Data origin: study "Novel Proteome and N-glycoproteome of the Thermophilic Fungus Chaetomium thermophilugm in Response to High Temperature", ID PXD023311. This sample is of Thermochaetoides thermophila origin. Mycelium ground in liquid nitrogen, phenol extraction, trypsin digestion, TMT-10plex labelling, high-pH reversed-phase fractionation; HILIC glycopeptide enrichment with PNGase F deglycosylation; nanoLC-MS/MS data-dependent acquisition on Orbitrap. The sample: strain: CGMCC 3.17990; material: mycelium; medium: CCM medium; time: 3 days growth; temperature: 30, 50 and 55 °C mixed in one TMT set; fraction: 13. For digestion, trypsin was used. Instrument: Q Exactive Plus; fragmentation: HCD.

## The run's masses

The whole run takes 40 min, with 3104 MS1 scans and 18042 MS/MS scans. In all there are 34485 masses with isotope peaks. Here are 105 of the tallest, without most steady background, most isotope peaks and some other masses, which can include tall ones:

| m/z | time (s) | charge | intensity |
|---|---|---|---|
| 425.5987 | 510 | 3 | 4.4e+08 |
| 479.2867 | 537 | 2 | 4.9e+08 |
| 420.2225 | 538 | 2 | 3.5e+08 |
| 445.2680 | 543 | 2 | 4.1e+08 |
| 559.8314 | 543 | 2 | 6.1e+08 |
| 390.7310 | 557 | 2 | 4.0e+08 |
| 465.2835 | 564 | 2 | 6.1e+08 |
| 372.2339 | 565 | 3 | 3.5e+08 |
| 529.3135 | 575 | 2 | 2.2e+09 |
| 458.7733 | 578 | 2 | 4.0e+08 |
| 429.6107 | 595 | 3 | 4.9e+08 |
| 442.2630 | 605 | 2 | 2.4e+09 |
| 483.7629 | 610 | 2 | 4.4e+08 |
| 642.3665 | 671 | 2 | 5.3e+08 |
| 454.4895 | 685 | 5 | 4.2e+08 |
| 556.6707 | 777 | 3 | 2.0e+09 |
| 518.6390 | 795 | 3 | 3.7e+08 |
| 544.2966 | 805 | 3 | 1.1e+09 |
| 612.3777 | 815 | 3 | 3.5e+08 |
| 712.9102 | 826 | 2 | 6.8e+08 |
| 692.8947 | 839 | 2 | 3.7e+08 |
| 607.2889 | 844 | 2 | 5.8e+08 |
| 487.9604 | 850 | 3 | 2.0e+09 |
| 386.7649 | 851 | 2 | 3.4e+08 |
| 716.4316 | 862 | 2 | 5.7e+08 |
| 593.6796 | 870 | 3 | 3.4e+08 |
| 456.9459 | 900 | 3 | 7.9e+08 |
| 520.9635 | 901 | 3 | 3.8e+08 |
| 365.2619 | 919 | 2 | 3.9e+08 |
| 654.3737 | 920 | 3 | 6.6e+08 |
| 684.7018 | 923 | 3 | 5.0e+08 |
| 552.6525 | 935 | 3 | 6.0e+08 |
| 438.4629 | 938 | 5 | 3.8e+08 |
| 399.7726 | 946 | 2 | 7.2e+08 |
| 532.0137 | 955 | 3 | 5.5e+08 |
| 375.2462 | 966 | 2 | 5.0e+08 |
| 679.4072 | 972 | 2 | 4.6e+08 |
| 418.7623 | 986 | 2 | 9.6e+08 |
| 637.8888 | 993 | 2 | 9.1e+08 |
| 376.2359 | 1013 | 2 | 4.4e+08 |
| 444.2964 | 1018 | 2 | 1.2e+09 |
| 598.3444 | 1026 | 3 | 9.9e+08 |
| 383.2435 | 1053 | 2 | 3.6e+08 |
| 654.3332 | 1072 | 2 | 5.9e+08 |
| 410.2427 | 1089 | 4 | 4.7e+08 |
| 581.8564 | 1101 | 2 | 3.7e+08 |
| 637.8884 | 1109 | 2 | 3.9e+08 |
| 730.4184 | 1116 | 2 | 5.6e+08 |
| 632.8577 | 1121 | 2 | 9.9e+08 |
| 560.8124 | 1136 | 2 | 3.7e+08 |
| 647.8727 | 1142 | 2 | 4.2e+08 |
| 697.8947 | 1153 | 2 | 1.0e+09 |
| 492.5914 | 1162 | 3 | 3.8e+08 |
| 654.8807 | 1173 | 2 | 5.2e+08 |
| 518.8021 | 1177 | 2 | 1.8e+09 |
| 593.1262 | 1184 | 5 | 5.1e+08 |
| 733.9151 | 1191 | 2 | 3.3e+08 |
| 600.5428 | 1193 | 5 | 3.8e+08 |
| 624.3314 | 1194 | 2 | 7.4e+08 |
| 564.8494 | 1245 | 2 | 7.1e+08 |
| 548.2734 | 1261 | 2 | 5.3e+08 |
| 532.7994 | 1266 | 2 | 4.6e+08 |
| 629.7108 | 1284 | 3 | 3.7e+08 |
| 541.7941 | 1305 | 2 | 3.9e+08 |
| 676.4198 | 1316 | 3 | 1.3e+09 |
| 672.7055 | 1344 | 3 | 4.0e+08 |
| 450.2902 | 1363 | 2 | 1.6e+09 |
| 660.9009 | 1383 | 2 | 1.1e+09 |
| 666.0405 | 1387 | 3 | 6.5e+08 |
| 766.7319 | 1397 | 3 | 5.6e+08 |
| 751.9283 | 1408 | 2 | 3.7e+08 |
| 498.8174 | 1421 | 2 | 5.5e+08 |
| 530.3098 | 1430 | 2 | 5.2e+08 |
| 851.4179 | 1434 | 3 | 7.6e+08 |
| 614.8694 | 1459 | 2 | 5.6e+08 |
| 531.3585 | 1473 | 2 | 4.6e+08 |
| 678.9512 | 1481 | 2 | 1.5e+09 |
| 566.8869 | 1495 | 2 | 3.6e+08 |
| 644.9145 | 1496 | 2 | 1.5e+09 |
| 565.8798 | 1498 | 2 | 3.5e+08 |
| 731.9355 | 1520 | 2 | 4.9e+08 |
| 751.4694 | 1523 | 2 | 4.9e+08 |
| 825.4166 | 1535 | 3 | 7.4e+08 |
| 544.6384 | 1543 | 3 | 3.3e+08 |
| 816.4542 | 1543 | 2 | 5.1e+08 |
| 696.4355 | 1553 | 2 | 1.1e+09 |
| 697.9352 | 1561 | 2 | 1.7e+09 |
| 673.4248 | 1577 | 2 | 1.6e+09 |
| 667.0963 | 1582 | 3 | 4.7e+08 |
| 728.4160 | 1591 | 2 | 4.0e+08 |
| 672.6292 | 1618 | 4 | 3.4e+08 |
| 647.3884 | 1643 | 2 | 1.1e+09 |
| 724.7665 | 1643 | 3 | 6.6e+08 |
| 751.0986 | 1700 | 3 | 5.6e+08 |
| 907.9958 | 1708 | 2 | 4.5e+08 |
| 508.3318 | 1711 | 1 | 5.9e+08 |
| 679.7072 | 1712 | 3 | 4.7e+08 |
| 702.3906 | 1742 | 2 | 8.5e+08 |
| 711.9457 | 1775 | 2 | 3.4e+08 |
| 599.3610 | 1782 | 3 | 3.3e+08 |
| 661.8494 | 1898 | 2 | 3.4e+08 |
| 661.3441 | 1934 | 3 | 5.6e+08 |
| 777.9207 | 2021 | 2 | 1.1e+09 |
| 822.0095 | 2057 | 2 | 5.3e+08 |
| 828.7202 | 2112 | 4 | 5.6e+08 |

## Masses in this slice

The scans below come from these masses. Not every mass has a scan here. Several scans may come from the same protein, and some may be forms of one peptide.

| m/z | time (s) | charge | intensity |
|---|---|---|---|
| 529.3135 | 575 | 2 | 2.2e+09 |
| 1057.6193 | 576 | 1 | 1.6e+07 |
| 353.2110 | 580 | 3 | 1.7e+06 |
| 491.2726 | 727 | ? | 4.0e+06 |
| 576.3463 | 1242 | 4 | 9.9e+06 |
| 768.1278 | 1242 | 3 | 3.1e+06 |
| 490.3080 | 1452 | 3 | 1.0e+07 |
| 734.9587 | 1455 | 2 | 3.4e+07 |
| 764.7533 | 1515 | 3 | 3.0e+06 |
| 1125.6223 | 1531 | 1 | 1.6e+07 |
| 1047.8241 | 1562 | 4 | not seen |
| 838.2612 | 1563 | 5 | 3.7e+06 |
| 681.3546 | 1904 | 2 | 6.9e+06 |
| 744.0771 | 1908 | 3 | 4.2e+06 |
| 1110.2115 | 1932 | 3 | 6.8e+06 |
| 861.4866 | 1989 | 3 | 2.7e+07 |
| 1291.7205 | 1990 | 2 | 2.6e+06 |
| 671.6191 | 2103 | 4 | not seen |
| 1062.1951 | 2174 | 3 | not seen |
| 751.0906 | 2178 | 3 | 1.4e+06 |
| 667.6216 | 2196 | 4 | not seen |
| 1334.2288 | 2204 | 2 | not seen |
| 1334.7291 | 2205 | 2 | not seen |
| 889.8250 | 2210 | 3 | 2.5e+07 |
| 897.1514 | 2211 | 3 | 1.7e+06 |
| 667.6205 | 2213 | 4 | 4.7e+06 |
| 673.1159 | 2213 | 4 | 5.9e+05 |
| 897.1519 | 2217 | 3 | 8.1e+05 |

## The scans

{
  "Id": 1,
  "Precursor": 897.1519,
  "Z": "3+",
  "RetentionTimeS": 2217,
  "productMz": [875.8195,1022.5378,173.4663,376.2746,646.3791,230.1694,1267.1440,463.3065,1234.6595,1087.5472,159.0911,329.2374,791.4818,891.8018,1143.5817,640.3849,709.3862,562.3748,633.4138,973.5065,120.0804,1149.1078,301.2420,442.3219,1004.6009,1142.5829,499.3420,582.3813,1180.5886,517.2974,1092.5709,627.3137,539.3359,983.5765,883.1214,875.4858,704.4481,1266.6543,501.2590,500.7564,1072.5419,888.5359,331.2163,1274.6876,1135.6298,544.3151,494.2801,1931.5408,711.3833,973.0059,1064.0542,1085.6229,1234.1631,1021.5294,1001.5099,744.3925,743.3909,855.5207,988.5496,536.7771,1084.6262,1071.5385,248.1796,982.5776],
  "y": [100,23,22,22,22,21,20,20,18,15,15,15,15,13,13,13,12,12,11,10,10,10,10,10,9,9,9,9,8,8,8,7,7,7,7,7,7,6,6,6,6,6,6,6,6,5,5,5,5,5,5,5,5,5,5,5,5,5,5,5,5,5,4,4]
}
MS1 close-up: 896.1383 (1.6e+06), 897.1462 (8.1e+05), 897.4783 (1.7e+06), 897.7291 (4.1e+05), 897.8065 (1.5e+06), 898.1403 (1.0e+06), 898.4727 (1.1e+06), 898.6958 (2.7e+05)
Interpretation: [+229.1629]-VLGM[+15.9949]PPFVADFLMGGVSAAVSK[+229.1629] with a sodium ion in place of a proton (+21.982 Da) (unlocalised)
Posterior probability: 90%
Protein: ADP/ATP translocase (CTHT_0015330, G0S1Y8, Chaetomium thermophilum)
What each peak is:
m/z 120.0804: imm(F)
m/z 230.1694: intact tag
m/z 301.2420: a1
m/z 329.2374: b1
m/z 376.2746: y1
m/z 442.3219: b2
m/z 463.3065: y2
m/z 499.3420: b3
m/z 562.3748: y3
m/z 582.3813: b4-CH4SO
m/z 633.4138: y4
m/z 646.3791: b4
m/z 704.4481: y5
m/z 791.4818: y6
m/z 875.8195: prec-CH4SO+++
m/z 1022.5378: y18++
m/z 1087.5472: y19-NH3++
m/z 1135.6298: y10

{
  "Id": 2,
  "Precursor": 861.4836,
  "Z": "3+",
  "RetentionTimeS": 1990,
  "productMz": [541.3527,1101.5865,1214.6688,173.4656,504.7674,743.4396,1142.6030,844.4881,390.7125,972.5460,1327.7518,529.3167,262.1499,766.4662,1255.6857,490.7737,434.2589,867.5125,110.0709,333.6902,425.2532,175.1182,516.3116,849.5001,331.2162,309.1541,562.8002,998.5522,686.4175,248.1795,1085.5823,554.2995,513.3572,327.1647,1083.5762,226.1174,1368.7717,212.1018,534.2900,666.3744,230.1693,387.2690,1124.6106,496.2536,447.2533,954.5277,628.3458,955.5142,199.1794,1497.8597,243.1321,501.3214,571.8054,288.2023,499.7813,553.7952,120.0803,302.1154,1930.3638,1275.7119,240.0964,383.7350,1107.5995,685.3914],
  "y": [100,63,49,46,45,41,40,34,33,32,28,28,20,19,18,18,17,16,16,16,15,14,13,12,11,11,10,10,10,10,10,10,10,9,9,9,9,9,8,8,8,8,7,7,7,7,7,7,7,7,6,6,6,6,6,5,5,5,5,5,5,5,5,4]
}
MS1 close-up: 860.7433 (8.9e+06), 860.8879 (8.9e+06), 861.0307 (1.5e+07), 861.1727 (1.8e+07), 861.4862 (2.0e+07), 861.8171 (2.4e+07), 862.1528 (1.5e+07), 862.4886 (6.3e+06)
Interpretation: [+229.1629]-TPIPQTMSGILIEQTGGIEVLR
Posterior probability: 99%
Protein: Probable quinone oxidoreductase (CTHT_0037650, G0S805, Chaetomium thermophilum)
What each peak is:
m/z 175.1182: y1
m/z 226.1174: int PQ
m/z 230.1693: intact tag
m/z 243.1321: int IE
m/z 288.2023: y2
m/z 309.1541: int PQT-H2O
m/z 327.1647: int PQT
m/z 331.2162: b1
m/z 387.2690: y3
m/z 513.3572: a3
m/z 516.3116: y4
m/z 541.3527: b3
m/z 686.4175: y6
m/z 743.4396: y7
m/z 766.4662: b5
m/z 844.4881: y8
m/z 849.5001: b6-H2O
m/z 867.5125: b6
m/z 954.5277: y9-H2O
m/z 955.5142: y9-NH3
m/z 972.5460: y9
m/z 998.5522: b7
m/z 1083.5762: y10-H2O
m/z 1085.5823: b8
m/z 1101.5865: y10
m/z 1142.6030: b9
m/z 1214.6688: y11
m/z 1255.6857: b10
m/z 1327.7518: y12
m/z 1368.7717: b11
m/z 1497.8597: y14

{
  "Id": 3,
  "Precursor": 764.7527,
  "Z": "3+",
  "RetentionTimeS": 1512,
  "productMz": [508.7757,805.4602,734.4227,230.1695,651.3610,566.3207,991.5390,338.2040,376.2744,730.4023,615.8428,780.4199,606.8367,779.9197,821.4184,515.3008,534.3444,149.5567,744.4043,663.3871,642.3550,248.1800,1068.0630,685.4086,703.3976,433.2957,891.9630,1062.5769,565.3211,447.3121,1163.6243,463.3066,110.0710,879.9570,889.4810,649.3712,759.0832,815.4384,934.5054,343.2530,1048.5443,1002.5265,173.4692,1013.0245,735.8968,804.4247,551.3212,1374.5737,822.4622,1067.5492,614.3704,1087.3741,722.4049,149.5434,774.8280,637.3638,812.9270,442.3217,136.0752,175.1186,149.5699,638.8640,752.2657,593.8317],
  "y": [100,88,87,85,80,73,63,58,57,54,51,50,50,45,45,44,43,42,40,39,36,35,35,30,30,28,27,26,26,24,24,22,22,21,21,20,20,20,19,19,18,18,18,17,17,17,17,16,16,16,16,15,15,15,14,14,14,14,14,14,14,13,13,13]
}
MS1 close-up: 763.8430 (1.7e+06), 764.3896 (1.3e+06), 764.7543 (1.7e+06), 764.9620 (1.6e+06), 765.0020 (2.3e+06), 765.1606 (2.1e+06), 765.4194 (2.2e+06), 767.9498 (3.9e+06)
Interpretation: unknown

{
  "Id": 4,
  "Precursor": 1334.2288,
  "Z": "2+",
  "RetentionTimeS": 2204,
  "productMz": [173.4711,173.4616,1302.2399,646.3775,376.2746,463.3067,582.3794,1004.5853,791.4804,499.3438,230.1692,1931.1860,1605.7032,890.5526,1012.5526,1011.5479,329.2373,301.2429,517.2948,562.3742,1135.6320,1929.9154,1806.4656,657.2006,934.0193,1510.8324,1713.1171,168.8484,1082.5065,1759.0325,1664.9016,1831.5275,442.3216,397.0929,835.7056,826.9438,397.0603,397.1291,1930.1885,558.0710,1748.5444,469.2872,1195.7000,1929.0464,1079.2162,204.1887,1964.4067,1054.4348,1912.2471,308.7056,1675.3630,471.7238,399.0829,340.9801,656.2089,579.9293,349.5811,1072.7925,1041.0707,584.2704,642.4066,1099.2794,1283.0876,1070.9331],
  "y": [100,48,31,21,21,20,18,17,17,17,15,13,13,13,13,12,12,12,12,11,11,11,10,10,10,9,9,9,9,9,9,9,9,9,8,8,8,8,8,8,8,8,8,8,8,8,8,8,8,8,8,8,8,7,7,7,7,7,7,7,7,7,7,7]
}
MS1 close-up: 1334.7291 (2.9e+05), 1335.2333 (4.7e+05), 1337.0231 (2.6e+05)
Against scan 1, the neutral mass is about 21.99 Da lighter. Recurring here: that scan's b2, b3, b4, y1, y2, y3, y6 and y10. Moved by the same mass, divided by the ion's charge: that scan's y18++ to 1011.5479.
Interpretation: [+229.1629]-VLGM[+15.9949]PPFVADFLMGGVSAAVSK[+229.1629]
Posterior probability: 99%
Protein: ADP/ATP translocase (CTHT_0015330, G0S1Y8, Chaetomium thermophilum)
What each peak is:
m/z 230.1692: intact tag
m/z 301.2429: a1
m/z 329.2373: b1
m/z 376.2746: y1
m/z 442.3216: b2
m/z 463.3067: y2
m/z 499.3438: b3
m/z 562.3742: y3
m/z 582.3794: b4-CH4SO
m/z 646.3775: b4
m/z 791.4804: y6
m/z 890.5526: y7
m/z 1004.5853: y9
m/z 1011.5479: y18++
m/z 1135.6320: y10
m/z 1302.2399: prec-CH4SO++

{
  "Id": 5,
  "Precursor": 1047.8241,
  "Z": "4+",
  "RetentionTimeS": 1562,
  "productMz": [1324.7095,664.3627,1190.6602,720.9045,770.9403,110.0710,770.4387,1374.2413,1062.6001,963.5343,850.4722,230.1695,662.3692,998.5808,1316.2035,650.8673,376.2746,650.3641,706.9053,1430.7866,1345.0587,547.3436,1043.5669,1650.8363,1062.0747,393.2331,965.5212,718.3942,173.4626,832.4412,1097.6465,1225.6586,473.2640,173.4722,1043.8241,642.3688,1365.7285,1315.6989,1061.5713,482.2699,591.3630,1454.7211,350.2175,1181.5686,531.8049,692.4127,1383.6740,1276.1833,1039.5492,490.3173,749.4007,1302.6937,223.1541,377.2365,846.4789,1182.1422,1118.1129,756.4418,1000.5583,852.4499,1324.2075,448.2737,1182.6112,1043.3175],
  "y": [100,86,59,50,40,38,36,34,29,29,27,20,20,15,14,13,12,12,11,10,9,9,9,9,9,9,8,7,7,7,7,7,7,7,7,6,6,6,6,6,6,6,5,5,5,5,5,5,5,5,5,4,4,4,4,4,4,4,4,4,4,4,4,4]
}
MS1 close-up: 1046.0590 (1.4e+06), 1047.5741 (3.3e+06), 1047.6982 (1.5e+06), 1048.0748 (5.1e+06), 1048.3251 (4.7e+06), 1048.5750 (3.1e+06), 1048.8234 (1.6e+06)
Interpretation: [+229.1629]-FAVN[+0.9840]STIVQHIVPTSQINK[+229.1629]PVATTSEDGTTTNK[+229.1629] selected as M+1
Posterior probability: 90%
Protein: Putative dynein light chain protein (CTHT_0045940, G0S9H8, Chaetomium thermophilum)
What each peak is:
m/z 110.0710: imm(H)
m/z 230.1695: intact tag
m/z 350.2175: int HIV
m/z 376.2746: y1
m/z 377.2365: b1
m/z 448.2737: b2
m/z 490.3173: y2
m/z 547.3436: b3
m/z 591.3630: y3
m/z 662.3692: b4
m/z 664.3627: b10++
m/z 692.4127: y4
m/z 720.9045: b11++
m/z 749.4007: b5
m/z 770.4387: b12++
m/z 770.9403: b12++ M+1
m/z 832.4412: b6-H2O
m/z 846.4789: b19+++
m/z 963.5343: b7
m/z 1043.3175: prec-NH3++++
m/z 1043.5669: prec-NH3++++ M+1
m/z 1043.8241: prec-NH3++++ M+2
m/z 1061.5713: y16++
m/z 1062.0747: y16++ M+1
m/z 1062.6001: b8
m/z 1118.1129: y17++
m/z 1182.1422: y18++
m/z 1190.6602: b9
m/z 1225.6586: y19++
m/z 1276.1833: y20++
m/z 1315.6989: y21-H2O++
m/z 1316.2035: y21-NH3++
m/z 1324.7095: y21++
m/z 1365.7285: y22-NH3++
m/z 1374.2413: y22++
m/z 1383.6740: y11
m/z 1430.7866: y23++
m/z 1454.7211: y12
m/z 1650.8363: y14

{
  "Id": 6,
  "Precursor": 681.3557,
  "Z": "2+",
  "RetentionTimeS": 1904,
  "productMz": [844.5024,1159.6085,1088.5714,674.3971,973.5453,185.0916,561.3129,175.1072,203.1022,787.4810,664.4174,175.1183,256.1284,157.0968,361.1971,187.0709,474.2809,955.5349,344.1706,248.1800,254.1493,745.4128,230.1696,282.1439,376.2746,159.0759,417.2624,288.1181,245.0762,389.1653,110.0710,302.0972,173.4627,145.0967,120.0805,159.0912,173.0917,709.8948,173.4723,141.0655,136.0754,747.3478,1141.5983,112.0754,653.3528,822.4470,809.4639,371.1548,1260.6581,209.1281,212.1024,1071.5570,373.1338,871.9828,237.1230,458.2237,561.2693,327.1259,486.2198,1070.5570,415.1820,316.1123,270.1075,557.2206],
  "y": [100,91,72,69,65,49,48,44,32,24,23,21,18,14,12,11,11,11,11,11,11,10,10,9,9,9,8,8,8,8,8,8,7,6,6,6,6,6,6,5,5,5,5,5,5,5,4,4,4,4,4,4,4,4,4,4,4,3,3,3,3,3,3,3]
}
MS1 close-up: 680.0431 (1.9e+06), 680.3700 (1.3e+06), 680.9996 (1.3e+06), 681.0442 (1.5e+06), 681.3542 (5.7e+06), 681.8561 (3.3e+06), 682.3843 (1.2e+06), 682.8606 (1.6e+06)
Interpretation: TTADEGLLSLWR
Posterior probability: 99%
Protein: ADP/ATP translocase (CTHT_0015330, G0S1Y8, Chaetomium thermophilum)
What each peak is:
m/z 145.0967: int TA-CO
m/z 159.0759: int AD-CO
m/z 159.0912: imm(W)
m/z 173.0917: int TA
m/z 175.1072: a2
m/z 175.1183: y1
m/z 185.0916: b2-H2O
m/z 187.0709: int AD
m/z 203.1022: b2
m/z 245.0762: int DE
m/z 256.1284: b3-H2O
m/z 270.1075: int TAD-H2O
m/z 288.1181: int TAD
m/z 302.0972: int DEG
m/z 316.1123: int ADE
m/z 344.1706: y2-NH3
m/z 361.1971: y2
m/z 371.1548: b4-H2O
m/z 373.1338: int ADEG
m/z 389.1653: b4
m/z 415.1820: int DEGL
m/z 474.2809: y3
m/z 557.2206: b6-H2O
m/z 561.3129: y4
m/z 674.3971: y5
m/z 787.4810: y6
m/z 844.5024: y7
m/z 955.5349: y8-H2O
m/z 973.5453: y8
m/z 1070.5570: y9-H2O
m/z 1071.5570: y9-H2O M+1
m/z 1088.5714: y9
m/z 1141.5983: y10-H2O
m/z 1159.6085: y10
m/z 1260.6581: y11

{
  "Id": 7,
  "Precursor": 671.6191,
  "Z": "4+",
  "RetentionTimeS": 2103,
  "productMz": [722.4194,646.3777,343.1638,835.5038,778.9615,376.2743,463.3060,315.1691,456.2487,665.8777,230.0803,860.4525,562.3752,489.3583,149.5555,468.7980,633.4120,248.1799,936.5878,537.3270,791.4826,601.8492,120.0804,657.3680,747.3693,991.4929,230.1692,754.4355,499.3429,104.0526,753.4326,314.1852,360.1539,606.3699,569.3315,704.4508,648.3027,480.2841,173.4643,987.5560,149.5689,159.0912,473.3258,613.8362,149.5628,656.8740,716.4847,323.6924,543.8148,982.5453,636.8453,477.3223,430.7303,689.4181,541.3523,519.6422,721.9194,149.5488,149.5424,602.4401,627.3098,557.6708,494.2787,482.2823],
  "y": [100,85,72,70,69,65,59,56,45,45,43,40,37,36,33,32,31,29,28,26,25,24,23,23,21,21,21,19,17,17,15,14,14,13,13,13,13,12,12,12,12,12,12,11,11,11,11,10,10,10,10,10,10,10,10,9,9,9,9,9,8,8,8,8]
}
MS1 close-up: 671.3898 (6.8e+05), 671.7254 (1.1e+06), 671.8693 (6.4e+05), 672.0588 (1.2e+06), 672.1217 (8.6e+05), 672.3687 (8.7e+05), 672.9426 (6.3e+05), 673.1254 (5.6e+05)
Against scan 4, this peptide measures about 16.00 Da heavier. Shared peaks include scan 4's b3, b4, y1, y2, y3 and y6.
Interpretation: [+229.1629]-VLGM[+15.9949]PPFVADFLM[+15.9949]GGVSAAVSK[+229.1629]
Posterior probability: 90%
Protein: ADP/ATP translocase (CTHT_0015330, G0S1Y8, Chaetomium thermophilum)
What each peak is:
m/z 104.0526: imm(M)
m/z 120.0804: imm(F)
m/z 230.1692: intact tag
m/z 376.2743: y1
m/z 463.3060: y2
m/z 499.3429: b3
m/z 562.3752: y3
m/z 627.3098: int PPFVAD
m/z 633.4120: y4
m/z 646.3777: b4
m/z 704.4508: y5
m/z 791.4826: y6
m/z 987.5560: b7

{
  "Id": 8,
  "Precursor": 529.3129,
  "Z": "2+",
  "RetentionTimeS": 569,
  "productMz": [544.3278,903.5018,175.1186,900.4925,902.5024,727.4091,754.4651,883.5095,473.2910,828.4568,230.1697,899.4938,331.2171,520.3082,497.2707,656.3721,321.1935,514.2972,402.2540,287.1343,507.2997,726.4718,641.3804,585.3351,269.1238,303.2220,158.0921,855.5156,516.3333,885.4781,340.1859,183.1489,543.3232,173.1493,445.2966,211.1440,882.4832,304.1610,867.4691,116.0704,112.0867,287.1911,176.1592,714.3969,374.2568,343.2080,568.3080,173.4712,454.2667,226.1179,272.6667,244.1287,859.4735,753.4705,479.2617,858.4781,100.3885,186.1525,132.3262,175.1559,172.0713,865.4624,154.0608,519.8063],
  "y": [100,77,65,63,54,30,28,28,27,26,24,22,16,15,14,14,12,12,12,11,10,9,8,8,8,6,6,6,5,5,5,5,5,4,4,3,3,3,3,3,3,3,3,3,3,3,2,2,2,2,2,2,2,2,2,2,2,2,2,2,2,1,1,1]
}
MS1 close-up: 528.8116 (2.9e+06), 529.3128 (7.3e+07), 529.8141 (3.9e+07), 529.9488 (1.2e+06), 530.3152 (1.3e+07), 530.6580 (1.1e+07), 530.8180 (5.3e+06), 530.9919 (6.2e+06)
Interpretation: [+229.1629]-TAAAPIER
Posterior probability: 99%
Protein: ADP/ATP translocase (CTHT_0015330, G0S1Y8, Chaetomium thermophilum)
What each peak is:
m/z 112.0867: imm(R-NH3)
m/z 158.0921: y1-NH3
m/z 175.1186: y1
m/z 183.1489: int PI-CO
m/z 211.1440: int PI
m/z 230.1697: intact tag
m/z 287.1343: y2-NH3
m/z 303.2220: a1
m/z 304.1610: y2
m/z 331.2171: b1
m/z 340.1859: int PIE
m/z 374.2568: a2
m/z 402.2540: b2
m/z 445.2966: a3
m/z 473.2910: b3
m/z 497.2707: y4-NH3
m/z 514.2972: y4
m/z 516.3333: a4
m/z 520.3082: prec-H2O++
m/z 544.3278: b4
m/z 568.3080: y5-NH3
m/z 585.3351: y5
m/z 641.3804: b5
m/z 656.3721: y6
m/z 726.4718: a6
m/z 727.4091: y7
m/z 754.4651: b6
m/z 855.5156: a7
m/z 883.5095: b7

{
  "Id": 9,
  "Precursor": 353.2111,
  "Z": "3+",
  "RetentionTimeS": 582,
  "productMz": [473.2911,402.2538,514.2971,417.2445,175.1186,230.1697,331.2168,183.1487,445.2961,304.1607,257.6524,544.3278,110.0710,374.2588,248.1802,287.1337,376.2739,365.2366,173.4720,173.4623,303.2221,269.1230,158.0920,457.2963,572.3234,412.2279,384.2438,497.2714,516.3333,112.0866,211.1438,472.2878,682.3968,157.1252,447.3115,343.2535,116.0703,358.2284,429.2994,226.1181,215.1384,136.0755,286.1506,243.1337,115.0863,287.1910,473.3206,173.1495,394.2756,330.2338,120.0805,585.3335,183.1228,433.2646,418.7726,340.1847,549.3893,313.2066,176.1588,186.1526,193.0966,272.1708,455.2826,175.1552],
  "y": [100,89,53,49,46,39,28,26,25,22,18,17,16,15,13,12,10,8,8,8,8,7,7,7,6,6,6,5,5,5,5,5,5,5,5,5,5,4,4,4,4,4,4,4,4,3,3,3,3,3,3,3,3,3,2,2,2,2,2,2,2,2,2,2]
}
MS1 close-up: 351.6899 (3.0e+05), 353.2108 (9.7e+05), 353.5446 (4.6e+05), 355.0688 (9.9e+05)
Same neutral mass as scan 8, at another charge and at about the same time. The peaks in common include that scan's b1, b2, b3, b4, y1, y2, y4 and y5.
Interpretation: [+229.1629]-TAAAPIER
Posterior probability: 99%
Protein: ADP/ATP translocase (CTHT_0015330, G0S1Y8, Chaetomium thermophilum)
What each peak is:
m/z 112.0866: imm(R-NH3)
m/z 158.0920: y1-NH3
m/z 175.1186: y1
m/z 183.1487: int PI-CO
m/z 211.1438: int PI
m/z 215.1384: int IE-CO
m/z 230.1697: intact tag
m/z 243.1337: int IE
m/z 257.6524: y4++
m/z 286.1506: y2-H2O
m/z 287.1337: y2-NH3
m/z 303.2221: a1
m/z 304.1607: y2
m/z 331.2168: b1
m/z 340.1847: int PIE
m/z 374.2588: a2
m/z 384.2438: b2-H2O
m/z 402.2538: b2
m/z 417.2445: y3
m/z 445.2961: a3
m/z 455.2826: b3-H2O
m/z 473.2911: b3
m/z 497.2714: y4-NH3
m/z 514.2971: y4
m/z 516.3333: a4
m/z 544.3278: b4
m/z 585.3335: y5

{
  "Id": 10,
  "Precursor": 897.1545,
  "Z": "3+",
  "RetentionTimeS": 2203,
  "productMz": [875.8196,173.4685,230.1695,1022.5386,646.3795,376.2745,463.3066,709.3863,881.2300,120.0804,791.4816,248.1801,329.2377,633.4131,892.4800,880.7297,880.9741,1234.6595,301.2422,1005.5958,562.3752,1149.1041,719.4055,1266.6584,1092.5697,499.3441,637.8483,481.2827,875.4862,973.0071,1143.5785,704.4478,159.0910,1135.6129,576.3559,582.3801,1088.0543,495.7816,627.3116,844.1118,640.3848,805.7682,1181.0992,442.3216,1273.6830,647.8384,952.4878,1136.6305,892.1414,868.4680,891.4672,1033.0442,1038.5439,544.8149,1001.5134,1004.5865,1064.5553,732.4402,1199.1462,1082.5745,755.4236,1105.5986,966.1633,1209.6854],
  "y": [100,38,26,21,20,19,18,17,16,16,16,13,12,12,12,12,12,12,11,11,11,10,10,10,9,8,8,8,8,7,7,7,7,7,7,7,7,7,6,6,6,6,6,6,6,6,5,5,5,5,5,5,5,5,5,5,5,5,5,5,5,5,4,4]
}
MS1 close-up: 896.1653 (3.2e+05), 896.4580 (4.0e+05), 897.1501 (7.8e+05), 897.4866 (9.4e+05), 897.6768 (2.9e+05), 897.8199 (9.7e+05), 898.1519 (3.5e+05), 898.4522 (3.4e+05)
Same precursor as scan 1 and at about the same time. Recurring here: scan 1's b4, y1, y2, y3, y4, y5, y6 and y18++.
Interpretation: [+229.1629]-VLGM[+15.9949]PPFVADFLMGGVSAAVSK[+229.1629] + a sodium ion in place of a proton (+21.982 Da) (site open)
Posterior probability: 90%
Protein: ADP/ATP translocase (CTHT_0015330, G0S1Y8, Chaetomium thermophilum)
What each peak is:
m/z 120.0804: imm(F)
m/z 230.1695: intact tag
m/z 301.2422: a1
m/z 329.2377: b1
m/z 376.2745: y1
m/z 442.3216: b2
m/z 463.3066: y2
m/z 499.3441: b3
m/z 562.3752: y3
m/z 582.3801: b4-CH4SO
m/z 633.4131: y4
m/z 646.3795: b4
m/z 704.4478: y5
m/z 791.4816: y6
m/z 875.8196: prec-CH4SO+++
m/z 1004.5865: y9
m/z 1022.5386: y18++
m/z 1149.1041: y21-CH4SO++
m/z 1181.0992: y21++

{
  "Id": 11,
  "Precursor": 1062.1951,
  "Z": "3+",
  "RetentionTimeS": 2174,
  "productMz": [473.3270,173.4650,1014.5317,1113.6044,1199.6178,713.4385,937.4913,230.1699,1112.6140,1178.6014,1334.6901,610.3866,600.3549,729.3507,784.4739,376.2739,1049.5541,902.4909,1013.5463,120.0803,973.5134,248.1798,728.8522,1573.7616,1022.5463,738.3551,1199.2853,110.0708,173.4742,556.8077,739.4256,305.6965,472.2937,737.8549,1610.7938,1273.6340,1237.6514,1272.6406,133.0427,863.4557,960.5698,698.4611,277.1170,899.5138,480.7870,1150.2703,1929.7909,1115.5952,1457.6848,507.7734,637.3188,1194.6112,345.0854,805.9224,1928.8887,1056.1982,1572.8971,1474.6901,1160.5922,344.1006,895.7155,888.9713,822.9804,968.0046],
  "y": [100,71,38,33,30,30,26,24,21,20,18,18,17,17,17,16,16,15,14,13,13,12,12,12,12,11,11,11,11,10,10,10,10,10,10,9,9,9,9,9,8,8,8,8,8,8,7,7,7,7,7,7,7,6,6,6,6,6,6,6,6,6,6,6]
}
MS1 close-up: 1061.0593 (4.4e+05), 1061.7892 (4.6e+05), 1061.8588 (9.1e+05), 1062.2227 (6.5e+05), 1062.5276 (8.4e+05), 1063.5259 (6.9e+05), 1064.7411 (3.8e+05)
Interpretation: [+229.1629]-LEQIAN[+0.9840]DVC[+57.0215]NSVFEGVEFYEHPK[+229.1629] selected as M+1
Posterior probability: 85%
Other contenders: [+229.1629]-LEQIANDVC[+57.0215]N[+0.9840]SVFEGVEFYEHPK[+229.1629] selected as M+1 [5%]
Protein: Putative dynein light chain protein (CTHT_0045940, G0S9H8, Chaetomium thermophilum)
What each peak is (top candidate):
m/z 110.0708: imm(H)
m/z 120.0803: imm(F)
m/z 133.0427: imm(C(cam))
m/z 230.1699: intact tag
m/z 277.1170: int FE
m/z 305.6965: y3++
m/z 376.2739: y1
m/z 472.2937: b2
m/z 473.3270: y2
m/z 600.3549: b3
m/z 610.3866: y3
m/z 713.4385: b4
m/z 739.4256: y4
m/z 784.4739: b5
m/z 899.5138: b6
m/z 902.4909: y5
m/z 1014.5317: b7
m/z 1049.5541: y6
m/z 1056.1982: prec-NH3+++
m/z 1113.6044: b8
m/z 1160.5922: y7-H2O
m/z 1178.6014: y7
m/z 1273.6340: b9
m/z 1334.6901: y9
m/z 1457.6848: b11-NH3
m/z 1474.6901: b11
m/z 1573.7616: b12
m/z 1610.7938: y11

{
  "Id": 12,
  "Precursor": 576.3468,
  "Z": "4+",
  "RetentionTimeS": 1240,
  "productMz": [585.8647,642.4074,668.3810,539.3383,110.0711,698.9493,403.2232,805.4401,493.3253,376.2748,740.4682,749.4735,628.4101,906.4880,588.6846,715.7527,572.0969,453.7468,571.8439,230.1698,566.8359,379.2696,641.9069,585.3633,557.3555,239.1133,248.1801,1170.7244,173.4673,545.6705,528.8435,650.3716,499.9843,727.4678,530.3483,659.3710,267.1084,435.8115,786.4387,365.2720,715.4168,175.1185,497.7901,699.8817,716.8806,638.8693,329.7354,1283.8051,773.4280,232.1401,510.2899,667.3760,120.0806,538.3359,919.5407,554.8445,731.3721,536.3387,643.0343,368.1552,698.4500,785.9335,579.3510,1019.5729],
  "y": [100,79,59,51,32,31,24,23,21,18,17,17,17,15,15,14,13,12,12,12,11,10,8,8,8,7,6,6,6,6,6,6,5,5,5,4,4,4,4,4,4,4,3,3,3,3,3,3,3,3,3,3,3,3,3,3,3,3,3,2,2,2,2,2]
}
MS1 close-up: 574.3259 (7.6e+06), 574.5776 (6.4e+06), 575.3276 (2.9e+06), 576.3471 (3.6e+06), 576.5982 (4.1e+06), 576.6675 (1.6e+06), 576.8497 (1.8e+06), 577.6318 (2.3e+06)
Interpretation: [+229.1629]-K[+229.1629]AVIDAGGIITHEYK[+229.1629]
Posterior probability: 99%
Protein: Endopeptidase inhibitor-like protein (CTHT_0005030, G0RY13, Chaetomium thermophilum)
What each peak is:
m/z 110.0711: imm(H)
m/z 230.1698: intact tag
m/z 239.1133: int TH
m/z 267.1084: int HE
m/z 329.7354: b2++
m/z 368.1552: int THE
m/z 376.2748: y1
m/z 379.2696: b3++
m/z 403.2232: y4++
m/z 435.8115: b4++
m/z 453.7468: y5++
m/z 493.3253: b5++
m/z 510.2899: y6++
m/z 528.8435: b6++
m/z 539.3383: y2
m/z 545.6705: b12+++
m/z 557.3555: b7++
m/z 566.8359: y7++
m/z 571.8439: prec-H2O++++
m/z 572.0969: prec-NH3++++
m/z 585.8647: b8++
m/z 588.6846: b13+++
m/z 642.4074: b9++
m/z 643.0343: b14+++
m/z 650.3716: y3-H2O
m/z 659.3710: y10++
m/z 668.3810: y3
m/z 698.9493: b10++
m/z 716.8806: y11++
m/z 740.4682: b11-H2O++
m/z 749.4735: b11++
m/z 773.4280: y12++
m/z 805.4401: y4
m/z 906.4880: y5
m/z 1019.5729: y6
m/z 1170.7244: b8
m/z 1283.8051: b9

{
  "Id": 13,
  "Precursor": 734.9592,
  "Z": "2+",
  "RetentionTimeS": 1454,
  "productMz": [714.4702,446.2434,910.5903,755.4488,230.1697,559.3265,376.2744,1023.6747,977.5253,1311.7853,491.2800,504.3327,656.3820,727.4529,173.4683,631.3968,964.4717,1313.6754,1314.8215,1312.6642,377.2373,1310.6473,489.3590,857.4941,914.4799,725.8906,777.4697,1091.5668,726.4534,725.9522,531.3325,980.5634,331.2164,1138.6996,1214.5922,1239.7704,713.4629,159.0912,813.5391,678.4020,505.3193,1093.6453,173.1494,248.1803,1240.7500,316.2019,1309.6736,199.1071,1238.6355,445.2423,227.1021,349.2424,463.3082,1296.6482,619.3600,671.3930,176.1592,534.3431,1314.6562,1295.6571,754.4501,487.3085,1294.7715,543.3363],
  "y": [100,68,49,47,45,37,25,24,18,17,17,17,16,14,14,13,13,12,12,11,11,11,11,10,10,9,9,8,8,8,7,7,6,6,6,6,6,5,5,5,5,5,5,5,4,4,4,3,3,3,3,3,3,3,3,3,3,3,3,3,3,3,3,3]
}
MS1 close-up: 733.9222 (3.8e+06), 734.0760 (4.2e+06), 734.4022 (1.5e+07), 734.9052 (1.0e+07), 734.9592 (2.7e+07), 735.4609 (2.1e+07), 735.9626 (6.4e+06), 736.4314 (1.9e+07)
Interpretation: [+229.1629]-TDLPVPQLK[+229.1629]
Posterior probability: 99%
Protein: Probable quinone oxidoreductase (CTHT_0037650, G0S805, Chaetomium thermophilum)
What each peak is:
m/z 230.1697: intact tag
m/z 331.2164: b1
m/z 376.2744: y1
m/z 446.2434: b2
m/z 489.3590: y2
m/z 531.3325: a3
m/z 559.3265: b3
m/z 656.3820: b4
m/z 714.4702: y4
m/z 725.9522: prec-H2O++
m/z 726.4534: prec-NH3++
m/z 727.4529: a5
m/z 755.4488: b5
m/z 813.5391: y5
m/z 910.5903: y6
m/z 980.5634: b7
m/z 1023.6747: y7
m/z 1093.6453: b8
m/z 1138.6996: y8
Apparently also in the isolation window: [+229.1629]-FNPFNDQK[+229.1629], charge 2, m/z 734.40; its peaks: b2 491.2800, y2 504.3327, y3 619.3600, b6 964.4717, y6 977.5253, y7 1091.5668

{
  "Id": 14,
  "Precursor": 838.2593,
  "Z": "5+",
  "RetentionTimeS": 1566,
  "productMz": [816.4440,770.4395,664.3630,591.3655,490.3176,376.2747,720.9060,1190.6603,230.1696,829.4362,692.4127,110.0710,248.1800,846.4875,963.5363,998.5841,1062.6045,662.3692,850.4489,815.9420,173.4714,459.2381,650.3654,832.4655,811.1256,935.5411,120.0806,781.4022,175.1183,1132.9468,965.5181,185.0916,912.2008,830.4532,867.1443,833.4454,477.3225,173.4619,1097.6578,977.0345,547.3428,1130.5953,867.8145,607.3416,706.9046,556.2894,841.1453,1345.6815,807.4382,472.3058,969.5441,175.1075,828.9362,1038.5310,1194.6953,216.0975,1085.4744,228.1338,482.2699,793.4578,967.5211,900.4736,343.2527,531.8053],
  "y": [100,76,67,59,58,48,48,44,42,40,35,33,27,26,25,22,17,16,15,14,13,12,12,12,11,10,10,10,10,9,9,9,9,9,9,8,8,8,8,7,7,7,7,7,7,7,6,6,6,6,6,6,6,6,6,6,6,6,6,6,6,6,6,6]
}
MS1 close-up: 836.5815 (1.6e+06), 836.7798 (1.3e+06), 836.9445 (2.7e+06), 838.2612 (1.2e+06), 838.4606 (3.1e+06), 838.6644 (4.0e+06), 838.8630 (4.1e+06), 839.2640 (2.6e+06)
Interpretation: [+229.1629]-FAVN[+0.9840]STIVQHIVPTSQINK[+229.1629]PVATTSEDGTTTNK[+229.1629]
Posterior probability: 98%
Protein: Putative dynein light chain protein (CTHT_0045940, G0S9H8, Chaetomium thermophilum)
What each peak is:
m/z 110.0710: imm(H)
m/z 120.0806: imm(F)
m/z 216.0975: int SQ
m/z 228.1338: int VQ
m/z 230.1696: intact tag
m/z 376.2747: y1
m/z 472.3058: y2-H2O
m/z 490.3176: y2
m/z 547.3428: b3
m/z 591.3655: y3
m/z 662.3692: b4
m/z 664.3630: b10++
m/z 692.4127: y4
m/z 720.9060: b11++
m/z 770.4395: b12++
m/z 793.4578: y5
m/z 832.4655: y6-H2O
m/z 846.4875: b19+++
m/z 850.4489: b6
m/z 935.5411: b22+++
m/z 963.5363: b7
m/z 977.0345: b16++
m/z 1062.6045: b8
m/z 1190.6603: b9

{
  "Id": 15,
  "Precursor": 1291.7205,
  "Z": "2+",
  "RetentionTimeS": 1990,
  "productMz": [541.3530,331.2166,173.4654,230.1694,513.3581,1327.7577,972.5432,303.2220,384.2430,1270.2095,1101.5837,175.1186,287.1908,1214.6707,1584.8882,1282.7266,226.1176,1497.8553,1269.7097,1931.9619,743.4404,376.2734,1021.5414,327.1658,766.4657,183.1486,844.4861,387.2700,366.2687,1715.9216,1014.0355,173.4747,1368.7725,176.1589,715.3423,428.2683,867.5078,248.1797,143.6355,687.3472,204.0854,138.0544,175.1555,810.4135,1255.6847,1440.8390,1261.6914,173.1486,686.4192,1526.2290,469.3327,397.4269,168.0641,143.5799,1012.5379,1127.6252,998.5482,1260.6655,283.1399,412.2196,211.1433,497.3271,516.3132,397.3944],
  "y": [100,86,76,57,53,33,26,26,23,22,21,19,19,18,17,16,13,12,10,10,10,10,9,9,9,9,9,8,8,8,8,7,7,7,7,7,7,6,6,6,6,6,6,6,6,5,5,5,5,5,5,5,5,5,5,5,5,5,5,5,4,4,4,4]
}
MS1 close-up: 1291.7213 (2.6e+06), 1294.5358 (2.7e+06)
The same neutral mass as scan 2, in a different charge state and at about the same time. Recurring here: scan 2's y6, y7, y8, y9, y10, y11, y12 and y14.
Interpretation: [+229.1629]-TPIPQTMSGILIEQTGGIEVLR
Posterior probability: 99%
Protein: Probable quinone oxidoreductase (CTHT_0037650, G0S805, Chaetomium thermophilum)
What each peak is:
m/z 175.1186: y1
m/z 183.1486: int PI-CO
m/z 211.1433: int PI
m/z 226.1176: int PQ
m/z 230.1694: intact tag
m/z 303.2220: a1
m/z 327.1658: int PQT
m/z 331.2166: b1
m/z 387.2700: y3
m/z 428.2683: b2
m/z 513.3581: a3
m/z 516.3132: y4
m/z 541.3530: b3
m/z 686.4192: y6
m/z 743.4404: y7
m/z 766.4657: b5
m/z 844.4861: y8
m/z 867.5078: b6
m/z 972.5432: y9
m/z 998.5482: b7
m/z 1012.5379: y19-H2O++
m/z 1021.5414: y19++
m/z 1101.5837: y10
m/z 1214.6707: y11
m/z 1255.6847: b10
m/z 1282.7266: prec-H2O++
m/z 1327.7577: y12
m/z 1368.7725: b11
m/z 1440.8390: y13
m/z 1497.8553: y14
m/z 1584.8882: y15
m/z 1715.9216: y16

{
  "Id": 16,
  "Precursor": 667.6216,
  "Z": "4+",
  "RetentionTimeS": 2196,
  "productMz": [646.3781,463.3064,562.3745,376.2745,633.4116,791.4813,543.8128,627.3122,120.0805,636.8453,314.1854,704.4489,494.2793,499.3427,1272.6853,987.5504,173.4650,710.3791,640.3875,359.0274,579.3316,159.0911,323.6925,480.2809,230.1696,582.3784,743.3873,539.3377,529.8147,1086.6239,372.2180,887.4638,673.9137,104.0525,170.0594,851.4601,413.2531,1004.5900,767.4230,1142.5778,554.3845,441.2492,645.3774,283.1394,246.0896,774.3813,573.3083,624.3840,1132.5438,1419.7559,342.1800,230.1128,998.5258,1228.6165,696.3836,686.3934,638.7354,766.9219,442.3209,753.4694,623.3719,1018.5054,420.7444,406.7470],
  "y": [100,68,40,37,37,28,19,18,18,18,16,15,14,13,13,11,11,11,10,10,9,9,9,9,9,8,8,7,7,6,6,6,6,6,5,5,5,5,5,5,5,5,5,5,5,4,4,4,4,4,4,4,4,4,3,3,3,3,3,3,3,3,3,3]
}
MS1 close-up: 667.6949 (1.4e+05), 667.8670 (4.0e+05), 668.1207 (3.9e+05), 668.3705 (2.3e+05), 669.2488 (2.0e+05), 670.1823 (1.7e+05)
Same neutral mass as scan 4, in a different charge state and at about the same time. Recurring here: that scan's b2, b3, b4, y1, y2, y3, y6 and y9.
Interpretation: [+229.1629]-VLGM[+15.9949]PPFVADFLMGGVSAAVSK[+229.1629]
Posterior probability: 99%
Protein: ADP/ATP translocase (CTHT_0015330, G0S1Y8, Chaetomium thermophilum)
What each peak is:
m/z 104.0525: imm(M)
m/z 120.0805: imm(F)
m/z 230.1128: int SAA
m/z 230.1696: intact tag
m/z 246.0896: int MGG
m/z 342.1800: int PPF
m/z 376.2745: y1
m/z 441.2492: int PPFV
m/z 442.3209: b2
m/z 463.3064: y2
m/z 499.3427: b3
m/z 562.3745: y3
m/z 582.3784: b4-CH4SO
m/z 627.3122: int PPFVAD
m/z 633.4116: y4
m/z 646.3781: b4
m/z 704.4489: y5
m/z 791.4813: y6
m/z 987.5504: b7
m/z 1004.5900: y9
m/z 1086.6239: b8
m/z 1272.6853: b10
m/z 1419.7559: b11

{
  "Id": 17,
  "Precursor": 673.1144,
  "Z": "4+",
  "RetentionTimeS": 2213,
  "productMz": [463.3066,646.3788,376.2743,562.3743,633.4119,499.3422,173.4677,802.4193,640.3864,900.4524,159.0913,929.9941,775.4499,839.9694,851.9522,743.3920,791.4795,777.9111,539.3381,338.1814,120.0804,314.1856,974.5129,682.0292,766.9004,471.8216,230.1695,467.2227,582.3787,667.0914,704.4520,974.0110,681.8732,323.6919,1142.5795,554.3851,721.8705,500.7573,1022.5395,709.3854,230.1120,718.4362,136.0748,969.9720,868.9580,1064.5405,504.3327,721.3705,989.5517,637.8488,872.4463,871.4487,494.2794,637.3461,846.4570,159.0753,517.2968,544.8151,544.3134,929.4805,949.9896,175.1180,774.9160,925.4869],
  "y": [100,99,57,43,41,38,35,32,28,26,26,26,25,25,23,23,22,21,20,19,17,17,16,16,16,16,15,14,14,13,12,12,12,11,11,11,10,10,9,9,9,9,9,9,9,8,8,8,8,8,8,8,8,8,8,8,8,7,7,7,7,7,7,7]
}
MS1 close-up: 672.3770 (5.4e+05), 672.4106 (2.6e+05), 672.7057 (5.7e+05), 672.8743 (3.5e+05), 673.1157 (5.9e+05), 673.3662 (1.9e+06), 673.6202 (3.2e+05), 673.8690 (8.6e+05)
Same neutral mass as scan 1, in a different charge state and at about the same time. The peaks in common include that scan's b4, y1, y2, y3, y4, y5, y6 and y18++.
Interpretation: [+229.1629]-VLGM[+15.9949]PPFVADFLMGGVSAAVSK[+229.1629] and a sodium ion in place of a proton (+21.982 Da), position not fixed by the fragments
Posterior probability: 90%
Protein: ADP/ATP translocase (CTHT_0015330, G0S1Y8, Chaetomium thermophilum)
What each peak is:
m/z 120.0804: imm(F)
m/z 159.0753: int SA
m/z 230.1120: int SAA
m/z 230.1695: intact tag
m/z 376.2743: y1
m/z 463.3066: y2
m/z 499.3422: b3
m/z 562.3743: y3
m/z 582.3787: b4-CH4SO
m/z 633.4119: y4
m/z 646.3788: b4
m/z 704.4520: y5
m/z 766.9004: y13++
m/z 791.4795: y6
m/z 802.4193: y14++
m/z 851.9522: y15++
m/z 925.4869: y16++
m/z 974.0110: y17++
m/z 974.5129: y17++ M+1
m/z 1022.5395: y18++

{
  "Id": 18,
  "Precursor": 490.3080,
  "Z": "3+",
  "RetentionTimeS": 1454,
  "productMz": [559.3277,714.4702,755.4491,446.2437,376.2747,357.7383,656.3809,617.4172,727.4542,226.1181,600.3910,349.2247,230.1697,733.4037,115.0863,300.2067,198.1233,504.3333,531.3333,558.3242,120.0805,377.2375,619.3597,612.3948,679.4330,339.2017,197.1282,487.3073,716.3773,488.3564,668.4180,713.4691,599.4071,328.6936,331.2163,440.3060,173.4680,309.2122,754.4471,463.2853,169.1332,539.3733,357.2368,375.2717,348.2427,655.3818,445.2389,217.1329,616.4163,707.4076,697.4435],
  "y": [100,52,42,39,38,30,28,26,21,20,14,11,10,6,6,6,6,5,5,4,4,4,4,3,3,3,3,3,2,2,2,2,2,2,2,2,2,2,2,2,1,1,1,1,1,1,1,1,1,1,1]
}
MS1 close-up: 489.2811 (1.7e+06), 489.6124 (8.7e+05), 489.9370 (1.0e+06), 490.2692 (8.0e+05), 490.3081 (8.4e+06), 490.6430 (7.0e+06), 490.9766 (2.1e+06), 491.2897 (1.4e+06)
The same neutral mass as scan 13, at another charge and at about the same time. Recurring here: that scan's b1, b2, b3, b4, b5, y1 and y4.
Interpretation: [+229.1629]-TDLPVPQLK[+229.1629]
Posterior probability: 98%
Protein: Probable quinone oxidoreductase (CTHT_0037650, G0S805, Chaetomium thermophilum)
What each peak is:
m/z 169.1332: int PV-CO
m/z 197.1282: int PV
m/z 198.1233: int PQ-CO
m/z 226.1181: int PQ
m/z 230.1697: intact tag
m/z 309.2122: y3++
m/z 331.2163: b1
m/z 339.2017: int PQL
m/z 349.2247: y4-NH3++
m/z 357.7383: y4++
m/z 376.2747: y1
m/z 446.2437: b2
m/z 531.3333: a3
m/z 559.3277: b3
m/z 599.4071: y3-H2O
m/z 600.3910: y3-NH3
m/z 617.4172: y3
m/z 656.3809: b4
m/z 697.4435: y4-NH3
m/z 714.4702: y4
m/z 727.4542: a5
m/z 755.4491: b5

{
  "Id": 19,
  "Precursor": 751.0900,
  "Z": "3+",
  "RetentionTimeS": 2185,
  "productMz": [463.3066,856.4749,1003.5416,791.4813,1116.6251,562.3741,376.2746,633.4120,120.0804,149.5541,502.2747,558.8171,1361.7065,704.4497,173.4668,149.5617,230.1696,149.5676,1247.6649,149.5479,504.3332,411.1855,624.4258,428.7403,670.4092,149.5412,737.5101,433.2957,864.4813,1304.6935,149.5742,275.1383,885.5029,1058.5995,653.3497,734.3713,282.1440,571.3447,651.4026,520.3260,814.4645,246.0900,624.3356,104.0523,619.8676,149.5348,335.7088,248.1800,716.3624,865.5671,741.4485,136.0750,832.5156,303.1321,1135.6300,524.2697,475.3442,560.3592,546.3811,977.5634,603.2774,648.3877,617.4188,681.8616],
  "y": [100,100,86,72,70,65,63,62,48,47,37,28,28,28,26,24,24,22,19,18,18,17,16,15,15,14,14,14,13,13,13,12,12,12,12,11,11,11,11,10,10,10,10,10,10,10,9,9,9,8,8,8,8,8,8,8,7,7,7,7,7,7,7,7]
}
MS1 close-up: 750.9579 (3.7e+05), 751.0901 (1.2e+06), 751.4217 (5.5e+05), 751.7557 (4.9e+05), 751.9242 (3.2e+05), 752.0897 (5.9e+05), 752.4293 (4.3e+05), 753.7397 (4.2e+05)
Compared with scan 4, this peptide measures about 416.19 Da lighter. The peaks in common include scan 4's y1, y2, y3, y6 and y10.
Interpretation: [+229.1629]-PPFVADFLMGGVSAAVSK[+229.1629]
Posterior probability: 99%
Protein: ADP/ATP translocase (CTHT_0015330, G0S1Y8, Chaetomium thermophilum)
What each peak is:
m/z 104.0523: imm(M)
m/z 120.0804: imm(F)
m/z 230.1696: intact tag
m/z 246.0900: int MGG
m/z 376.2746: y1
m/z 463.3066: y2
m/z 562.3741: y3
m/z 571.3447: b3
m/z 633.4120: y4
m/z 670.4092: b4
m/z 704.4497: y5
m/z 741.4485: b5
m/z 791.4813: y6
m/z 856.4749: b6
m/z 1003.5416: b7
m/z 1116.6251: b8
m/z 1135.6300: y10
m/z 1247.6649: b9
m/z 1304.6935: b10
m/z 1361.7065: b11

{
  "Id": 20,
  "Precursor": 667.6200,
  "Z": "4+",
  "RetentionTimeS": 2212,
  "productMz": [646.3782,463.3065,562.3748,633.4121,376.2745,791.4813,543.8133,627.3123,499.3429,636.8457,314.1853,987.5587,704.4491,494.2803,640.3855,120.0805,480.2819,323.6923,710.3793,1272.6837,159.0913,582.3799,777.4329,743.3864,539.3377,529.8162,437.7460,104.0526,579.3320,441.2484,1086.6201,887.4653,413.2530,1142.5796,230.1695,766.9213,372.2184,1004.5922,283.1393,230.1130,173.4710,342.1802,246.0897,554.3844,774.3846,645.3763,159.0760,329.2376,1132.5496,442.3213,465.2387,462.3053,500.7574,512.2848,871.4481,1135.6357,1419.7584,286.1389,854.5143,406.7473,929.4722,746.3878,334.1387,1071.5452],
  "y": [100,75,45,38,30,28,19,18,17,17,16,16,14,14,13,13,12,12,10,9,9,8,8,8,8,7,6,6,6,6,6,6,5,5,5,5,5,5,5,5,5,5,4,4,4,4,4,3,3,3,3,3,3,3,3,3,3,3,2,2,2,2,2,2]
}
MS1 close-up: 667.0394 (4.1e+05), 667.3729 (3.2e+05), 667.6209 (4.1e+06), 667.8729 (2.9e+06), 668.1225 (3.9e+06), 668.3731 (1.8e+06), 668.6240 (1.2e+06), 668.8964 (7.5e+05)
The same precursor as scan 16 and at about the same time. Shared peaks include scan 16's b11, y1, y2, y3, y4, y5, y6 and y9.
Interpretation: [+229.1629]-VLGM[+15.9949]PPFVADFLMGGVSAAVSK[+229.1629]
Posterior probability: 99%
Protein: ADP/ATP translocase (CTHT_0015330, G0S1Y8, Chaetomium thermophilum)
What each peak is:
m/z 104.0526: imm(M)
m/z 120.0805: imm(F)
m/z 159.0760: int SA
m/z 230.1130: int SAA
m/z 230.1695: intact tag
m/z 246.0897: int MGG
m/z 286.1389: int VAD
m/z 329.2376: b1
m/z 334.1387: int ADF
m/z 342.1802: int PPF
m/z 376.2745: y1
m/z 441.2484: int PPFV
m/z 442.3213: b2
m/z 463.3065: y2
m/z 499.3429: b3
m/z 512.2848: int PPFVA
m/z 562.3748: y3
m/z 582.3799: b4-CH4SO
m/z 627.3123: int PPFVAD
m/z 633.4121: y4
m/z 646.3782: b4
m/z 704.4491: y5
m/z 791.4813: y6
m/z 987.5587: b7
m/z 1004.5922: y9
m/z 1086.6201: b8
m/z 1135.6357: y10
m/z 1272.6837: b10
m/z 1419.7584: b11

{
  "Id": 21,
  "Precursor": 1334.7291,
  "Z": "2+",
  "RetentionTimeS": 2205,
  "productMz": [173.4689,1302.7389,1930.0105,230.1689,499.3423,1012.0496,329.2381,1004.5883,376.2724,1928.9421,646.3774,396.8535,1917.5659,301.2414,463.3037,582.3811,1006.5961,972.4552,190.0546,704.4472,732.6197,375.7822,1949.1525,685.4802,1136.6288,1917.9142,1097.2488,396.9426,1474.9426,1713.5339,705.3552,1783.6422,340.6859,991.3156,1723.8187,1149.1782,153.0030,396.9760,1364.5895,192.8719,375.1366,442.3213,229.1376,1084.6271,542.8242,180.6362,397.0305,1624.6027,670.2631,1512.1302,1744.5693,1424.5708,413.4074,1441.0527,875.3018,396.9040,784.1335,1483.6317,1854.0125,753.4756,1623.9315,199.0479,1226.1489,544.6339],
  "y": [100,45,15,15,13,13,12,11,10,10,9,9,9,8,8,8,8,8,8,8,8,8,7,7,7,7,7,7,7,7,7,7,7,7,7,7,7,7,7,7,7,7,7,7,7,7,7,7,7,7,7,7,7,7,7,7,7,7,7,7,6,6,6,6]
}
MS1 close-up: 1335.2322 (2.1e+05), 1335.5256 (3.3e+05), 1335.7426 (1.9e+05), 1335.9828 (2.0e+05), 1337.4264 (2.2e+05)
Interpretation: [+229.1629]-VLGM[+15.9949]PPFVADFLMGGVSAAVSK[+229.1629] selected as M+1
Posterior probability: 75%
Other contenders: anything else [25%]
Protein: ADP/ATP translocase (CTHT_0015330, G0S1Y8, Chaetomium thermophilum), if the peptide is right
What each peak is:
m/z 230.1689: intact tag
m/z 301.2414: a1
m/z 329.2381: b1
m/z 376.2724: y1
m/z 442.3213: b2
m/z 463.3037: y2
m/z 499.3423: b3
m/z 582.3811: b4-CH4SO
m/z 646.3774: b4
m/z 704.4472: y5
m/z 1004.5883: y9

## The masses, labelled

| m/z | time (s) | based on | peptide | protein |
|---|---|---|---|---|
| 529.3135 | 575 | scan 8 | [+229.1629]-TAAAPIER | ADP/ATP translocase (G0S1Y8) |
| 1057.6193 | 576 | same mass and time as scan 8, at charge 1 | [+229.1629]-TAAAPIER | ADP/ATP translocase (G0S1Y8) |
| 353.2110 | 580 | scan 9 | [+229.1629]-TAAAPIER | ADP/ATP translocase (G0S1Y8) |
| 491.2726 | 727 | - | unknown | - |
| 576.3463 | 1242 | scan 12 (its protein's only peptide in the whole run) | [+229.1629]-K[+229.1629]AVIDAGGIITHEYK[+229.1629] | Endopeptidase inhibitor-like protein (G0RY13) (rests on one peptide) |
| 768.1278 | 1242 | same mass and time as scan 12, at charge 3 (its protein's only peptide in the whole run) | [+229.1629]-K[+229.1629]AVIDAGGIITHEYK[+229.1629] | Endopeptidase inhibitor-like protein (G0RY13) (rests on one peptide) |
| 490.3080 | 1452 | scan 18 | [+229.1629]-TDLPVPQLK[+229.1629] | Probable quinone oxidoreductase (G0S805) |
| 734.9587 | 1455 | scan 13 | [+229.1629]-TDLPVPQLK[+229.1629] | Probable quinone oxidoreductase (G0S805) |
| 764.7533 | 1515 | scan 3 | unknown | - |
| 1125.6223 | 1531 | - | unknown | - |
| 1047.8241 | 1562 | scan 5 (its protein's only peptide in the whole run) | [+229.1629]-FAVN[+0.9840]STIVQHIVPTSQINK[+229.1629]PVATTSEDGTTTNK[+229.1629] selected as M+1 | Putative dynein light chain protein (G0S9H8) (rests on one peptide) |
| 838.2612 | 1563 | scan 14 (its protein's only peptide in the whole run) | [+229.1629]-FAVN[+0.9840]STIVQHIVPTSQINK[+229.1629]PVATTSEDGTTTNK[+229.1629] | Putative dynein light chain protein (G0S9H8) (rests on one peptide) |
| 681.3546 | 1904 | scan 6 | TTADEGLLSLWR | ADP/ATP translocase (G0S1Y8) |
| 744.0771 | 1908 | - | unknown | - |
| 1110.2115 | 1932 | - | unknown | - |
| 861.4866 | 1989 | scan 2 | [+229.1629]-TPIPQTMSGILIEQTGGIEVLR | Probable quinone oxidoreductase (G0S805) |
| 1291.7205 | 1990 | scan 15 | [+229.1629]-TPIPQTMSGILIEQTGGIEVLR | Probable quinone oxidoreductase (G0S805) |
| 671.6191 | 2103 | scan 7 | [+229.1629]-VLGM[+15.9949]PPFVADFLM[+15.9949]GGVSAAVSK[+229.1629] | ADP/ATP translocase (G0S1Y8) |
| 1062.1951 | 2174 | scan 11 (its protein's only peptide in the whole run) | [+229.1629]-LEQIAN[+0.9840]DVC[+57.0215]NSVFEGVEFYEHPK[+229.1629] selected as M+1 | Putative dynein light chain protein (G0S9H8) (rests on one peptide) |
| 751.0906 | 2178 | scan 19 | [+229.1629]-PPFVADFLMGGVSAAVSK[+229.1629] | ADP/ATP translocase (G0S1Y8) |
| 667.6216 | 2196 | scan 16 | [+229.1629]-VLGM[+15.9949]PPFVADFLMGGVSAAVSK[+229.1629] | ADP/ATP translocase (G0S1Y8) |
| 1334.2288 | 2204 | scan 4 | [+229.1629]-VLGM[+15.9949]PPFVADFLMGGVSAAVSK[+229.1629] | ADP/ATP translocase (G0S1Y8) |
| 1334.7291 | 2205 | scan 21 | [+229.1629]-VLGM[+15.9949]PPFVADFLMGGVSAAVSK[+229.1629] selected as M+1 (uncertain) | ADP/ATP translocase (G0S1Y8), if the peptide is right |
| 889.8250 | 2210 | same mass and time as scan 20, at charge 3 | [+229.1629]-VLGM[+15.9949]PPFVADFLMGGVSAAVSK[+229.1629] | ADP/ATP translocase (G0S1Y8) |
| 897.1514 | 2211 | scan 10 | [+229.1629]-VLGM[+15.9949]PPFVADFLMGGVSAAVSK[+229.1629] + a sodium ion in place of a proton (+21.982 Da) (site open) | ADP/ATP translocase (G0S1Y8) |
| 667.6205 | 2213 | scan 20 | [+229.1629]-VLGM[+15.9949]PPFVADFLMGGVSAAVSK[+229.1629] | ADP/ATP translocase (G0S1Y8) |
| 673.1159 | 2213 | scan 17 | [+229.1629]-VLGM[+15.9949]PPFVADFLMGGVSAAVSK[+229.1629] and a sodium ion in place of a proton (+21.982 Da), position not fixed by the fragments | ADP/ATP translocase (G0S1Y8) |
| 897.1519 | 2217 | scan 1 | [+229.1629]-VLGM[+15.9949]PPFVADFLMGGVSAAVSK[+229.1629], carrying a sodium ion in place of a proton (+21.982 Da) at an undetermined site | ADP/ATP translocase (G0S1Y8) |

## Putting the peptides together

- Scans 1, 4, 6, 7, 8, 9, 10, 16, 17, 19 and 20: 4 peptides of ADP/ATP translocase (CTHT_0015330, G0S1Y8, Chaetomium thermophilum). These scans cover residues 9-38 and 69-80 of its 315 residues. Scan 21 may belong here too.
- Scans 2, 13, 15 and 18: 2 peptides of Probable quinone oxidoreductase (CTHT_0037650, G0S805, Chaetomium thermophilum). These scans cover residues 2-23 and 26-34 of its 340 residues.
- Scans 5, 11 and 14: 2 peptides of Putative dynein light chain protein (CTHT_0045940, G0S9H8, Chaetomium thermophilum). These scans cover residues 14-36 and 68-100 of its 147 residues.